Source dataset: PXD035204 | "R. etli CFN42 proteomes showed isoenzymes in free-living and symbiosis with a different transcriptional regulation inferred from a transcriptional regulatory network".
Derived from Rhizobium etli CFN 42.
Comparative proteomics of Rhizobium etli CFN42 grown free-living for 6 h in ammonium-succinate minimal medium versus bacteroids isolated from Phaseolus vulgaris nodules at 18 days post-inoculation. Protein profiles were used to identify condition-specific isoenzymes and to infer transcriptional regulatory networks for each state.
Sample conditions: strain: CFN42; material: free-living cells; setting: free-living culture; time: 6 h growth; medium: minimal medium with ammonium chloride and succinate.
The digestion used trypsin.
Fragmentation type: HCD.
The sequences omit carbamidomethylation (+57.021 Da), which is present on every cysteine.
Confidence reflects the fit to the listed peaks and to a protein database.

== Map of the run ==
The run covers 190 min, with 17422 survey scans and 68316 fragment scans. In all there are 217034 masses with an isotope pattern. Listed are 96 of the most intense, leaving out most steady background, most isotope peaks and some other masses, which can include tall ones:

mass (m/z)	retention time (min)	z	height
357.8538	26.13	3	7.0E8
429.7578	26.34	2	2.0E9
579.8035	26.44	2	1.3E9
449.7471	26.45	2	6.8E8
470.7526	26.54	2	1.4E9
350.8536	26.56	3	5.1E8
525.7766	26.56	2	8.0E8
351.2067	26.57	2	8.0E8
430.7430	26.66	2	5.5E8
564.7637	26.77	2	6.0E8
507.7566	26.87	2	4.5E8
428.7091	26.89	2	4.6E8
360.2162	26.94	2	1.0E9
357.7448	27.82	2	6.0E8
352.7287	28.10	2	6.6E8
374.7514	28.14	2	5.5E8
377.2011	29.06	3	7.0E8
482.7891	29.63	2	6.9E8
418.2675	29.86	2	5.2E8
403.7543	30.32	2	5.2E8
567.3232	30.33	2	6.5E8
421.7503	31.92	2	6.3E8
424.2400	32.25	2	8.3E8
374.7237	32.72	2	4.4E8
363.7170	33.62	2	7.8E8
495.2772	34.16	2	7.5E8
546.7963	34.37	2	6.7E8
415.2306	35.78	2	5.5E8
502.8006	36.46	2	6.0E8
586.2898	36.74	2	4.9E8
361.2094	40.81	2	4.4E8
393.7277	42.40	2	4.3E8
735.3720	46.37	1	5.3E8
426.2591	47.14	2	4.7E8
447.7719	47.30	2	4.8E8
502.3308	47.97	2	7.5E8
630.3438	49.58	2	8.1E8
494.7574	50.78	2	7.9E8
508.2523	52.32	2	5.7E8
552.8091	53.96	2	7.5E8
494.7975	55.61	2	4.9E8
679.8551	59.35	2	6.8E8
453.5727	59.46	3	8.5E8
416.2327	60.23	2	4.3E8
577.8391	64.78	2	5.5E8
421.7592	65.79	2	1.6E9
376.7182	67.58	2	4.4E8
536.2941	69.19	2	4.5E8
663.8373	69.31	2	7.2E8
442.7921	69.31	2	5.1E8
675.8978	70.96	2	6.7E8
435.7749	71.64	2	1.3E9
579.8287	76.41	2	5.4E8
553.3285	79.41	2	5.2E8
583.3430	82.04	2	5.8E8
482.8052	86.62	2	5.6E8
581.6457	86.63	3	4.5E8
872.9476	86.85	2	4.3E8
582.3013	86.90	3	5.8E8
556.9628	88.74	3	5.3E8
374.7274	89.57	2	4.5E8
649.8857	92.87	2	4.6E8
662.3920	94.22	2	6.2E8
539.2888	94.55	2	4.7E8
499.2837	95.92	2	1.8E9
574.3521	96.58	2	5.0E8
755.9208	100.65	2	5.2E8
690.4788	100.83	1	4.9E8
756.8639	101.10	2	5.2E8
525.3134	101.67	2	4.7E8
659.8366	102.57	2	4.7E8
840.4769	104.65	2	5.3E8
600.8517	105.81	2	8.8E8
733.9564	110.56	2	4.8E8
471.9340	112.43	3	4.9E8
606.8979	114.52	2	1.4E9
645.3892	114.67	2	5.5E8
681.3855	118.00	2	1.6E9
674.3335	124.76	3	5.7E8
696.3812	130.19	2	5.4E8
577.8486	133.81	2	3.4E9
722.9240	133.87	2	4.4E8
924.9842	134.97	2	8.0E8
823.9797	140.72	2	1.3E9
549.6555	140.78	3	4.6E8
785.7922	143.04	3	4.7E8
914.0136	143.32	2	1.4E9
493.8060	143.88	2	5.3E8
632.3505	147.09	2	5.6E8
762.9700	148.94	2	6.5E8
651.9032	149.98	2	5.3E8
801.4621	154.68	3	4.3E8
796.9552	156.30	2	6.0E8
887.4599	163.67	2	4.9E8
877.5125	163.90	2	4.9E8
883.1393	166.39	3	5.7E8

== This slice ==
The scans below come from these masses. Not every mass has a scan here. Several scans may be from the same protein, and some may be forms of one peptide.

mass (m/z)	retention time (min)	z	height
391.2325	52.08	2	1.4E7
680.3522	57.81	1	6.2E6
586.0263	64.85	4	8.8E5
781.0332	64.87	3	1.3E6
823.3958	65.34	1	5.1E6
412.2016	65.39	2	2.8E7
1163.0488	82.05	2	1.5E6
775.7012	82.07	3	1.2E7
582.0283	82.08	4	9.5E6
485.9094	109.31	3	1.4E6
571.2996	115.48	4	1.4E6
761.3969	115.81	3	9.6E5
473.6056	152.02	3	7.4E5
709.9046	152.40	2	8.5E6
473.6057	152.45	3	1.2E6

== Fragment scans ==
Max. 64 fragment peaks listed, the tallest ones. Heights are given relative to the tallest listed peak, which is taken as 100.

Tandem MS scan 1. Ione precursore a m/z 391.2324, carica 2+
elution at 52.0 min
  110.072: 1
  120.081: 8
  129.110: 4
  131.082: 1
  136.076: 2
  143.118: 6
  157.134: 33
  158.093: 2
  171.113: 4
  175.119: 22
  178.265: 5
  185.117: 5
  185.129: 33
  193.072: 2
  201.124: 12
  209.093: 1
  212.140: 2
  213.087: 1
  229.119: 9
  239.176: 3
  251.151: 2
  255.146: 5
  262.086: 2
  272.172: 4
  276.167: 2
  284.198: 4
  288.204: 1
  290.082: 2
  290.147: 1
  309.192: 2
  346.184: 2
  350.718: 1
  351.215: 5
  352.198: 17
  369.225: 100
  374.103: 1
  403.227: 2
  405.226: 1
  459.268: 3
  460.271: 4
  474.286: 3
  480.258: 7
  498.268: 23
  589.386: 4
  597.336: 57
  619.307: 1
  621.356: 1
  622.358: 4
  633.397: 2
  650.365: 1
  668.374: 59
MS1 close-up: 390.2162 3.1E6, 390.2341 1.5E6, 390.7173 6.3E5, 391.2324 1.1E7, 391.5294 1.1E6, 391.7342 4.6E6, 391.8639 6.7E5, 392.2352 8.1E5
Peptide: IAVEPPR (prob. 99%)
Peaks accounted for:
- 143.118: int AV-CO
- 157.134: a2
- 158.093: y1-NH3
- 171.113: int AV
- 175.119: y1
- 185.129: b2
- 201.124: int VE-CO
- 229.119: int VE
- 255.146: y2-NH3
- 272.172: y2
- 284.198: b3
- 351.215: y3-H2O
- 352.198: y3-NH3
- 369.225: y3
- 480.258: y4-H2O
- 498.268: y4
- 597.336: y5
- 650.365: y6-H2O
- 668.374: y6

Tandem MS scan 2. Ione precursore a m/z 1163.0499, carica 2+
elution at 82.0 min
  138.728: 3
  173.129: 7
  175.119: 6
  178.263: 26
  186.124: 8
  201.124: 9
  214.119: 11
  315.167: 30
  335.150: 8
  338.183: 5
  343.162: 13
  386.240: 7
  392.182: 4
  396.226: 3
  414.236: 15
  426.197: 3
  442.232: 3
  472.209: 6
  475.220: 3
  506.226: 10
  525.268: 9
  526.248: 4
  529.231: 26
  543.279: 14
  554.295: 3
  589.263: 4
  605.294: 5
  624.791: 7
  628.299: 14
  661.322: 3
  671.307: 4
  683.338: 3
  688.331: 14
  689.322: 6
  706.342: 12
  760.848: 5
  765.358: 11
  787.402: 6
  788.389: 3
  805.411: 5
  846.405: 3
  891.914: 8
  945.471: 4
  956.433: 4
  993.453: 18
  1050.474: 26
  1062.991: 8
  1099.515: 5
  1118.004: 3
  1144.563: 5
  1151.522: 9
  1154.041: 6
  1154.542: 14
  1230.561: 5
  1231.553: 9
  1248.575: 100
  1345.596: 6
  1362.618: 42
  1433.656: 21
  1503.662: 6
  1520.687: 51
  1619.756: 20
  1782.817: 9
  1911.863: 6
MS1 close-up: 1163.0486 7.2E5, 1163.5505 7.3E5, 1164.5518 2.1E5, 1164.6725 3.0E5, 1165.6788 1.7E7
Peptide: TVNVEYVSANPTGPMHVGHCR (prob. 99%)
Peaks accounted for:
- 173.129: a2
- 175.119: y1
- 186.124: int VN-CO
- 201.124: b2
- 214.119: int VN
- 315.167: b3
- 335.150: y2
- 343.162: int NVE
- 386.240: a4
- 392.182: int VEY
- 396.226: b4-H2O
- 414.236: b4
- 442.232: int VNVE
- 472.209: y3
- 506.226: int NVEY
- 525.268: b5-H2O
- 526.248: b5-NH3
- 529.231: y4
- 543.279: b5
- 624.791: y11++
- 628.299: y5
- 688.331: b6-H2O
- 689.322: b6-NH3
- 706.342: b6
- 760.848: y14++
- 765.358: y6
- 787.402: b7-H2O
- 788.389: b7-NH3
- 805.411: b7
- 891.914: y16++
- 945.471: b9-H2O
- 956.433: y17++
- 993.453: y8
- 1050.474: y9
- 1062.991: y19++
- 1151.522: y10
- 1154.041: p-H2O++
- 1154.542: p-NH3++
- 1230.561: y11-H2O
- 1231.553: y11-NH3
- 1248.575: y11
- 1345.596: y12-NH3
- 1362.618: y12
- 1433.656: y13
- 1503.662: y14-NH3
- 1520.687: y14
- 1619.756: y15
- 1782.817: y16
- 1911.863: y17

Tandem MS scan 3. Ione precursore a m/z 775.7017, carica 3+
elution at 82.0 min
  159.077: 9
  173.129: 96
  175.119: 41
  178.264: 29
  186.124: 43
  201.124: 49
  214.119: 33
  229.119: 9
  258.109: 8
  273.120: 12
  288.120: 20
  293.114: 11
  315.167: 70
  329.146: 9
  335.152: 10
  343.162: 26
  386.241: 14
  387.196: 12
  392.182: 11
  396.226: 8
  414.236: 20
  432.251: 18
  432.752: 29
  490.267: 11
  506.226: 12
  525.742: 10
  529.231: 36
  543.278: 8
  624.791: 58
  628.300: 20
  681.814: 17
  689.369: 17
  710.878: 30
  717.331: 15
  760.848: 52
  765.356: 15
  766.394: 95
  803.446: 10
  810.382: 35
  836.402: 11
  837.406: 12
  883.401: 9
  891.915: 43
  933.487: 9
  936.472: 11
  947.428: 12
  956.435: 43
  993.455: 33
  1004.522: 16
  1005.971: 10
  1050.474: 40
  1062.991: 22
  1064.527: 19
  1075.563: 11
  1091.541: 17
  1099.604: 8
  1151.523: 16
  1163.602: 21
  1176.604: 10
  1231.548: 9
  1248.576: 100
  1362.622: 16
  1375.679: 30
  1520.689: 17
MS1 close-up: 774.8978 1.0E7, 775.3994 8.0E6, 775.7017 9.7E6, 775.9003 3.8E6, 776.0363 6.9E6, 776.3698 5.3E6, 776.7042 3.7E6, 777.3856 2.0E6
The same neutral mass as scan 2, in a different charge state and at about the same time. Recurring here: that scan's y11, y11++, y12, y14, y14++, y16++, y17++ and y19++.
Peptide: TVNVEYVSANPTGPMHVGHCR (prob. 99%)
Peaks accounted for:
- 159.077: int SA
- 173.129: a2
- 175.119: y1
- 186.124: int VN-CO
- 201.124: b2
- 214.119: int VN
- 229.119: int VE
- 273.120: int SAN
- 293.114: int EY
- 315.167: b3
- 335.152: y2
- 343.162: int NVE
- 386.241: a4
- 392.182: int VEY
- 396.226: b4-H2O
- 414.236: b4
- 506.226: int NVEY
- 525.742: y9++
- 529.231: y4
- 543.278: b5
- 624.791: y11++
- 628.300: y5
- 681.814: y12++
- 717.331: y13++
- 760.848: y14++
- 765.356: y6
- 810.382: y15++
- 883.401: y16-NH3++
- 891.915: y16++
- 947.428: y17-H2O++
- 956.435: y17++
- 993.455: y8
- 1005.971: y18++
- 1050.474: y9
- 1062.991: y19++
- 1151.523: y10
- 1231.548: y11-NH3
- 1248.576: y11
- 1362.622: y12
- 1520.689: y14

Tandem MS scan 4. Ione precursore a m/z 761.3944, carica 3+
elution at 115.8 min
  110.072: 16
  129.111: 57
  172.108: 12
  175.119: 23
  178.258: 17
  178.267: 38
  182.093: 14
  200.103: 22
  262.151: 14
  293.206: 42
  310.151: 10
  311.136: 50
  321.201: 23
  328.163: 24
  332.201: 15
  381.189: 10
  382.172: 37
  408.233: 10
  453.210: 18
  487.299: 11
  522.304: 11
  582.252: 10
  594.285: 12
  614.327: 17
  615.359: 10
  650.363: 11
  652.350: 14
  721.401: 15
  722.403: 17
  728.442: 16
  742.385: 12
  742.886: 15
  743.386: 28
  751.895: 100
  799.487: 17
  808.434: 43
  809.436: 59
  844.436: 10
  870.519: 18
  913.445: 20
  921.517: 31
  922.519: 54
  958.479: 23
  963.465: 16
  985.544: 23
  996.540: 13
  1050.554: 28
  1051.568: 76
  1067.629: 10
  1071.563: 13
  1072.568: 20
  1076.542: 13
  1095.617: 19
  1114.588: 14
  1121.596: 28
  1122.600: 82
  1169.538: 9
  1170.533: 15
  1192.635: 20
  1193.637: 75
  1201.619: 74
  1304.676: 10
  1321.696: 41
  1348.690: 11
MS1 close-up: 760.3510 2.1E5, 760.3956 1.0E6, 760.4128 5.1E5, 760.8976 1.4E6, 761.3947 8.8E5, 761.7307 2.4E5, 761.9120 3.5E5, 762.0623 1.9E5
Peptide: IREDLAALNVHHDIFFSER (prob. 45%)
Peaks accounted for:
- 110.072: immonium H
- 175.119: y1
- 594.285: y9++
- 742.886: b13++
- 913.445: y7
- 996.540: b9
- 1067.629: a10
- 1076.542: y18-NH3++
- 1095.617: b10
- 1170.533: y9-NH3

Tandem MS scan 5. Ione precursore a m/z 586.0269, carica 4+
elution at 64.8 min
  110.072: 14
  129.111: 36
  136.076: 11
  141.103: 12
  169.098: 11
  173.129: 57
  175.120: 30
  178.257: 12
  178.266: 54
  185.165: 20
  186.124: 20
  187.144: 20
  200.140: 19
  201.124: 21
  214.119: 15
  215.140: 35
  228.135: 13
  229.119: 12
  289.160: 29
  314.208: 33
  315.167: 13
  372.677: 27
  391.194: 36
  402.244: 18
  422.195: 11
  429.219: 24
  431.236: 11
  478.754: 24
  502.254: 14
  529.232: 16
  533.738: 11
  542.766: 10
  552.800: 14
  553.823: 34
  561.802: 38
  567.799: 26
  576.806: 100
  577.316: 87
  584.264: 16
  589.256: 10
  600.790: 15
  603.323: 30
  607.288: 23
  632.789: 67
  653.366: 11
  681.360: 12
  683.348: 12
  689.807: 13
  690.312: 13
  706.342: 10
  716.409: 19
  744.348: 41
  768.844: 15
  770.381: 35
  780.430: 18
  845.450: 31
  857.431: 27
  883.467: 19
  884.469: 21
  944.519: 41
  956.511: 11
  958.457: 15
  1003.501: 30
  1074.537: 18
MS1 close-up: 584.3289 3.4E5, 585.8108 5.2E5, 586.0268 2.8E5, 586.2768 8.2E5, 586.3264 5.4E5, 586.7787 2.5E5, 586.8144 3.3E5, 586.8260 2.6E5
Compared with scan 2, this peptide measures about 15.99 Da heavier. Recurring here: that scan's b2, b3, b6, y1 and y4. Moved by the same mass, divided by the ion's charge: scan 2's y11++ to 632.789, y14++ to 768.844.
Peptide: TVNVEYVSANPTGPM[Oxidation]HVGHCR (prob. 99%)
Peaks accounted for:
- 110.072: immonium H
- 136.076: immonium Y
- 173.129: a2
- 175.120: y1
- 201.124: b2
- 315.167: b3
- 422.195: y11+++
- 529.232: y4
- 533.738: y9++
- 584.264: y10++
- 600.790: y11-CH4SO++
- 632.789: y11++
- 689.807: y12++
- 690.312: y12++ iso1
- 706.342: b6
- 768.844: y14++
Likely co-fragmented peptide: TLVIHEVM[Oxidation]GR, charge 2, m/z 585.82; its peaks: b2 215.140, b3 314.208, y5 607.288, y6 744.348, y7 857.431

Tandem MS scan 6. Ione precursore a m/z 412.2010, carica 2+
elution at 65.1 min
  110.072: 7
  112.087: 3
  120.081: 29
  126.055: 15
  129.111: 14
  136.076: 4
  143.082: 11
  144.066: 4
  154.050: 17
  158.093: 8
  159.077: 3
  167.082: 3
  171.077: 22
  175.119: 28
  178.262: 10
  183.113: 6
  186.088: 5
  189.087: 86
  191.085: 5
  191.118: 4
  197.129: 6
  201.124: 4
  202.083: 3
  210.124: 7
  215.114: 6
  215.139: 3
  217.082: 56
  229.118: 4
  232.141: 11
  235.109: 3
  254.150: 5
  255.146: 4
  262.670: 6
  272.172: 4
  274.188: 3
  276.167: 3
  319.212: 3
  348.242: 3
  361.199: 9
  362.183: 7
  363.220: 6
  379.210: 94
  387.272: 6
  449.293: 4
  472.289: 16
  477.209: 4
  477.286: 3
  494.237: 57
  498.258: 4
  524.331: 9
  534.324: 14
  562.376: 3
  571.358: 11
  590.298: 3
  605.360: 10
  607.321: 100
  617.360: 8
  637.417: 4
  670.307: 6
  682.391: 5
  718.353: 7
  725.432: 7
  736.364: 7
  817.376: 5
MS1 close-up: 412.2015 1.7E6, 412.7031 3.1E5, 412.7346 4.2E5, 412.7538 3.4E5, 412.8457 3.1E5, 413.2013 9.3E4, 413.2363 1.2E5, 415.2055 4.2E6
Peptide: SELDFGR (prob. 99%)
Peaks accounted for:
- 112.087: immonium R-NH3
- 120.081: immonium F
- 158.093: y1-NH3
- 175.119: y1
- 189.087: a2
- 201.124: int LD-CO
- 215.114: y2-NH3
- 217.082: b2
- 229.118: int LD
- 232.141: y2
- 361.199: y3-H2O
- 362.183: y3-NH3
- 379.210: y3
- 477.209: y4-NH3
- 494.237: y4
- 590.298: y5-NH3
- 607.321: y5
- 718.353: y6-H2O
- 736.364: y6

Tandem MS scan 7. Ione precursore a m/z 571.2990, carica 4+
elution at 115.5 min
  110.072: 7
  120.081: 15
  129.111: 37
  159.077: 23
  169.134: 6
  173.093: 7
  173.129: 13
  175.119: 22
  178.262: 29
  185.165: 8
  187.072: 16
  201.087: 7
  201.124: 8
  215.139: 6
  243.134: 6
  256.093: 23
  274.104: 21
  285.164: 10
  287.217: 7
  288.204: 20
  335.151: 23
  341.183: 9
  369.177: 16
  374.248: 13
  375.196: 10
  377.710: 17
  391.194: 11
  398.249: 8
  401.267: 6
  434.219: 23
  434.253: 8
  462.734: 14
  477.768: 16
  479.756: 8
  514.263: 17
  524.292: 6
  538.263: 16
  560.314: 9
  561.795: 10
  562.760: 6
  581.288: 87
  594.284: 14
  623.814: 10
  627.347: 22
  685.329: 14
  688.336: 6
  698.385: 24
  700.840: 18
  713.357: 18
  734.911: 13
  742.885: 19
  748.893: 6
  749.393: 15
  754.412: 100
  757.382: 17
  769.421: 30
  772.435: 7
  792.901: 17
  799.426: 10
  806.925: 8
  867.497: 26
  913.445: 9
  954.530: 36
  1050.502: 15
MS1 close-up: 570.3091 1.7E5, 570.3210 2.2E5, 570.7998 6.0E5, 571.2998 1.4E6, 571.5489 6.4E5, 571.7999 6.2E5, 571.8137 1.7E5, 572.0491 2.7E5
Peptide: IREDLAALNVHHDIFFSER (prob. 99%)
Peaks accounted for:
- 110.072: immonium H
- 120.081: immonium F
- 175.119: y1
- 341.183: b6-NH3++
- 391.194: y3
- 514.263: b4
- 538.263: y4
- 594.284: y9++
- 627.347: b5
- 685.329: y5
- 698.385: b6
- 700.840: y11++
- 742.885: b13++
- 757.382: y12++
- 769.421: b7
- 792.901: y13++
- 799.426: b14++
- 913.445: y7
- 1050.502: y8

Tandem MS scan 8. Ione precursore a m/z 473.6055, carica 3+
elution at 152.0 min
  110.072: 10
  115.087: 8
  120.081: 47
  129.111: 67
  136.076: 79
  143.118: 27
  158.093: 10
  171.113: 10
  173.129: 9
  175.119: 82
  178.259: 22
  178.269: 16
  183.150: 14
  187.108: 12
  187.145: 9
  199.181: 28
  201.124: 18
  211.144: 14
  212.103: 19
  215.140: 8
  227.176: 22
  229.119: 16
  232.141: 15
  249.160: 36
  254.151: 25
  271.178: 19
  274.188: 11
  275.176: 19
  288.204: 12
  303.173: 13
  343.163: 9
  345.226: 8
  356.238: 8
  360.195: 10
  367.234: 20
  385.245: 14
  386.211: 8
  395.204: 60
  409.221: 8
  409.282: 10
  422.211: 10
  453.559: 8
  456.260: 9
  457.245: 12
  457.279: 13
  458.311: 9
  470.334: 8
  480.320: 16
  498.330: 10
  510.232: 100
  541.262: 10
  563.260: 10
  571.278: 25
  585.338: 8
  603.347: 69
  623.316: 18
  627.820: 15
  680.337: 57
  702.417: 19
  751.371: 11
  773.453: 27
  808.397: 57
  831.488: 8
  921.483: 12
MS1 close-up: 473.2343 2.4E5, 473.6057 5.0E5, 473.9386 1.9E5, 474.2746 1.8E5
Peptide: LLASIIGAGIDYGR (prob. 99%)
Peaks accounted for:
- 136.076: immonium Y
- 143.118: int IG-CO
- 158.093: y1-NH3
- 171.113: int IG
- 173.129: int SI-CO
- 175.119: y1
- 199.181: a2
- 201.124: int SI
- 227.176: b2
- 229.119: int ID
- 232.141: y2
- 367.234: b4-H2O
- 385.245: b4
- 395.204: y3
- 470.334: a5
- 480.320: b5-H2O
- 498.330: b5
- 510.232: y4
- 623.316: y5
- 680.337: y6
- 751.371: y7
- 808.397: y8
- 921.483: y9

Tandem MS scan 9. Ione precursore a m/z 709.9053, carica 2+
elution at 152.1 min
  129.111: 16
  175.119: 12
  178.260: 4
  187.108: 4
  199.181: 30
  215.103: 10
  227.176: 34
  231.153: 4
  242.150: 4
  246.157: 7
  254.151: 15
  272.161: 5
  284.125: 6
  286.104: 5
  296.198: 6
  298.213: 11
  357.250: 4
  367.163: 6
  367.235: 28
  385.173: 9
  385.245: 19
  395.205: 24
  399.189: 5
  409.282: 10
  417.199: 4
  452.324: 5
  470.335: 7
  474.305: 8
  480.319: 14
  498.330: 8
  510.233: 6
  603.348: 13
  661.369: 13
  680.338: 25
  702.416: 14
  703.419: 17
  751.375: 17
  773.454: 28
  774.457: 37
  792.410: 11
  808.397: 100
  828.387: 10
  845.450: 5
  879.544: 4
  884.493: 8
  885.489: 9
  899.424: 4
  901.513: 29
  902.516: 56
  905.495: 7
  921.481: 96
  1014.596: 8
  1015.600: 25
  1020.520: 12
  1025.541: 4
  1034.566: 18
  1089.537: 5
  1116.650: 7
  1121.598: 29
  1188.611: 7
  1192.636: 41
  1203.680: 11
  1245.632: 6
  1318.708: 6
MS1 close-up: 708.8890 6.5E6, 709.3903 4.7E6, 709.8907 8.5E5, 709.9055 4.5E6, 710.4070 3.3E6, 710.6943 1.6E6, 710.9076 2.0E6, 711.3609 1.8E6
The same neutral mass as scan 8, in a different charge state and at about the same time. Shared peaks include scan 8's b5, y1, y3, y4, y6, y7, y8 and y9.
Peptide: LLASIIGAGIDYGR (prob. 99%)
Peaks accounted for:
- 175.119: y1
- 199.181: a2
- 227.176: b2
- 242.150: int IGA
- 254.151: int LAS-H2O
- 272.161: int LAS
- 298.213: b3
- 357.250: a4
- 367.235: b4-H2O
- 385.245: b4
- 395.205: y3
- 470.335: a5
- 480.319: b5-H2O
- 498.330: b5
- 510.233: y4
- 680.338: y6
- 751.375: y7
- 808.397: y8
- 921.481: y9
- 1034.566: y10
- 1121.598: y11
- 1192.636: y12
Likely co-fragmented peptide: VDSTLQAVESLVR, charge 2, m/z 708.89; its peaks: b2 215.103, y4 474.305, y5 603.348, y6 702.416, y7 773.454, y8 901.513, y9 1014.596

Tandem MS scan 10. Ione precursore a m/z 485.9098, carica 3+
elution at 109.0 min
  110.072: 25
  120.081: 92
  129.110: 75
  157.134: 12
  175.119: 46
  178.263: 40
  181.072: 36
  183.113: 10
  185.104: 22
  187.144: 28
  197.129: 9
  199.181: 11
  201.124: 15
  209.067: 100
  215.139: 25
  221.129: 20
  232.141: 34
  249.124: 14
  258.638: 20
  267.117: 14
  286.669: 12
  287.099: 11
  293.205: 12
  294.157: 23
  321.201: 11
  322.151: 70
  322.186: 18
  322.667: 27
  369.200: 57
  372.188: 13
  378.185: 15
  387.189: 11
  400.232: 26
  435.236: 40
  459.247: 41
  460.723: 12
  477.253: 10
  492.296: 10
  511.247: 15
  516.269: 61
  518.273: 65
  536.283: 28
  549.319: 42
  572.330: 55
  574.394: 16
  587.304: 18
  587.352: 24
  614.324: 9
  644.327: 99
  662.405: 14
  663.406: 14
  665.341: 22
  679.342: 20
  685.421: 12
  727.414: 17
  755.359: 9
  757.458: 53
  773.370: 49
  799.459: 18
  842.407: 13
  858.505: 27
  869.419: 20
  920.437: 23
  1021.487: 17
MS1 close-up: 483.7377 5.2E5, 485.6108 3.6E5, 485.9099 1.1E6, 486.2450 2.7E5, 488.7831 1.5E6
Peptide: none found

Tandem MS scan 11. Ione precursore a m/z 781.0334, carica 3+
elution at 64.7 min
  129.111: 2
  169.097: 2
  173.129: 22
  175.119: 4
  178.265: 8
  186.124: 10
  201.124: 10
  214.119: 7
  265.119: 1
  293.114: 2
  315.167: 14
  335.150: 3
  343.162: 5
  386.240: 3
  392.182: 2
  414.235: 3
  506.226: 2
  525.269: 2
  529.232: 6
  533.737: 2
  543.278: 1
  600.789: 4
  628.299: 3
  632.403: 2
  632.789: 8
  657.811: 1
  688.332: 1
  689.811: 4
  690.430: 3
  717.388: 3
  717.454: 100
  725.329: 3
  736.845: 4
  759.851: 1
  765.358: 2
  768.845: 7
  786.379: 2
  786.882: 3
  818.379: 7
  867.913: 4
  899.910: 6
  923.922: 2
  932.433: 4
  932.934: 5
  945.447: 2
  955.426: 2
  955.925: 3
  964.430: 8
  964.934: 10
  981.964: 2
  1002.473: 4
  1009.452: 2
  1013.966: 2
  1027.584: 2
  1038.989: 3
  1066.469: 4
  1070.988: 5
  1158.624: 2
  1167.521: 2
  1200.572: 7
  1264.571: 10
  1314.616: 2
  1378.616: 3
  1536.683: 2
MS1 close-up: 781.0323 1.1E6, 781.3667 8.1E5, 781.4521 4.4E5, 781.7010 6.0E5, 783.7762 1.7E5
Same neutral mass as scan 5, in a different charge state and at about the same time. The peaks in common include that scan's b2, b3, y1, y4, y9++, y11++, y12++ and y14++.
Peptide: TVNVEYVSANPTGPM[Oxidation]HVGHCR (prob. 99%)
Peaks accounted for:
- 173.129: a2
- 175.119: y1
- 186.124: int VN-CO
- 201.124: b2
- 214.119: int VN
- 265.119: y4++
- 293.114: int EY
- 315.167: b3
- 335.150: y2
- 343.162: int NVE
- 386.240: a4
- 392.182: int VEY
- 414.235: b4
- 506.226: int NVEY
- 525.269: b5-H2O
- 529.232: y4
- 533.737: y9++
- 543.278: b5
- 600.789: y11-CH4SO++
- 628.299: y5
- 632.789: y11++
- 657.811: y12-CH4SO++
- 688.332: b6-H2O
- 689.811: y12++
- 725.329: y13++
- 736.845: y14-CH4SO++
- 765.358: y6
- 768.845: y14++
- 786.379: y15-CH4SO++
- 786.882: y15-CH4SO++ iso1
- 818.379: y15++
- 867.913: y16-CH4SO++
- 899.910: y16++
- 932.433: y17-CH4SO++
- 932.934: y17-CH4SO++ iso1
- 945.447: y8-CH4SO
- 955.426: y17-H2O++
- 955.925: y17-NH3++
- 964.430: y17++
- 964.934: y17++ iso1
- 981.964: y18-CH4SO++
- 1002.473: y9-CH4SO
- 1009.452: y8
- 1013.966: y18++
- 1038.989: y19-CH4SO++
- 1066.469: y9
- 1070.988: y19++
- 1167.521: y10
- 1200.572: y11-CH4SO
- 1264.571: y11
- 1314.616: y12-CH4SO
- 1378.616: y12
- 1536.683: y14

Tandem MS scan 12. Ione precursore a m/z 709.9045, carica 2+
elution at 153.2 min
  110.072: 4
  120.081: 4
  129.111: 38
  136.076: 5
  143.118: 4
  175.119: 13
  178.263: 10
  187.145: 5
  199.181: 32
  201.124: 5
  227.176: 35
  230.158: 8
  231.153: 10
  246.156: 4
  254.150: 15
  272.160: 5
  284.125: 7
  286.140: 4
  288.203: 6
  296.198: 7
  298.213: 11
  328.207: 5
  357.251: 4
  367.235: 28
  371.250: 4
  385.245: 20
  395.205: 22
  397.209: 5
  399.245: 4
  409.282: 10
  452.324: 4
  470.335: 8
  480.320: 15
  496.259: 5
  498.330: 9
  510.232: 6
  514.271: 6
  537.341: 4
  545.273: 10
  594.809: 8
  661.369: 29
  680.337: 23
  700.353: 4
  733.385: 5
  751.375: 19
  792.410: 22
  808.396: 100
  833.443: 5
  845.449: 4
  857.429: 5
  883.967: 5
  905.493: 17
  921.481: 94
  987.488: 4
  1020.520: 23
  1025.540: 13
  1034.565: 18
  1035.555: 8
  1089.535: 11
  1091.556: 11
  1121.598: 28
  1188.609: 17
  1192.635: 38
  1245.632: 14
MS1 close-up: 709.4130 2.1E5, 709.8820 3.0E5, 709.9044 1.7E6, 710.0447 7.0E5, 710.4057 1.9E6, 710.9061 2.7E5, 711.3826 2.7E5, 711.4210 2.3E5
Same neutral mass as scan 8, in a different charge state. The peaks in common include that scan's b5, y1, y3, y4, y6, y7, y8 and y9.
Peptide: LLASIIGAGIDYGR (prob. 99%)
Peaks accounted for:
- 136.076: immonium Y
- 175.119: y1
- 199.181: a2
- 201.124: int SI
- 227.176: b2
- 254.150: int LAS-H2O
- 272.160: int LAS
- 286.140: int GID
- 298.213: b3
- 357.251: a4
- 367.235: b4-H2O
- 385.245: b4
- 395.205: y3
- 470.335: a5
- 480.320: b5-H2O
- 498.330: b5
- 510.232: y4
- 680.337: y6
- 751.375: y7
- 808.396: y8
- 921.481: y9
- 1034.565: y10
- 1121.598: y11
- 1192.635: y12

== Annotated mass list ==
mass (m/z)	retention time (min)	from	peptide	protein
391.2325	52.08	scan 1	IAVEPPR	argS
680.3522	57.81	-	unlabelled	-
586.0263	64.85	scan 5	TVNVEYVSANPTGPM[Oxidation]HVGHCR	argS
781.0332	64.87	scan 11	TVNVEYVSANPTGPM[Oxidation]HVGHCR	argS
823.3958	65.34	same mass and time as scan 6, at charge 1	SELDFGR	argS
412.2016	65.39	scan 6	SELDFGR	argS
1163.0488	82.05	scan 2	TVNVEYVSANPTGPMHVGHCR	argS
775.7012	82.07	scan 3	TVNVEYVSANPTGPMHVGHCR	argS
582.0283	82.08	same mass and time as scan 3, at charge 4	TVNVEYVSANPTGPMHVGHCR	argS
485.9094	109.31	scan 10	unlabelled	-
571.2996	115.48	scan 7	IREDLAALNVHHDIFFSER	argS
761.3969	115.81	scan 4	IREDLAALNVHHDIFFSER (only a guess)	argS, if the peptide is right
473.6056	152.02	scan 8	LLASIIGAGIDYGR	argS
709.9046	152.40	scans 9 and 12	LLASIIGAGIDYGR	argS
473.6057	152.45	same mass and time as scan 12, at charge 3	LLASIIGAGIDYGR	argS

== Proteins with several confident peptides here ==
- Scans 1, 2, 3, 5, 6, 7, 8, 9, 11 and 12: 5 peptides of Arginine--tRNA ligase (argS, Q2K975). These scans cover residues 26-39, 102-115, 123-143 and 246-264 of its 585 residues. Scan 4 may belong here too.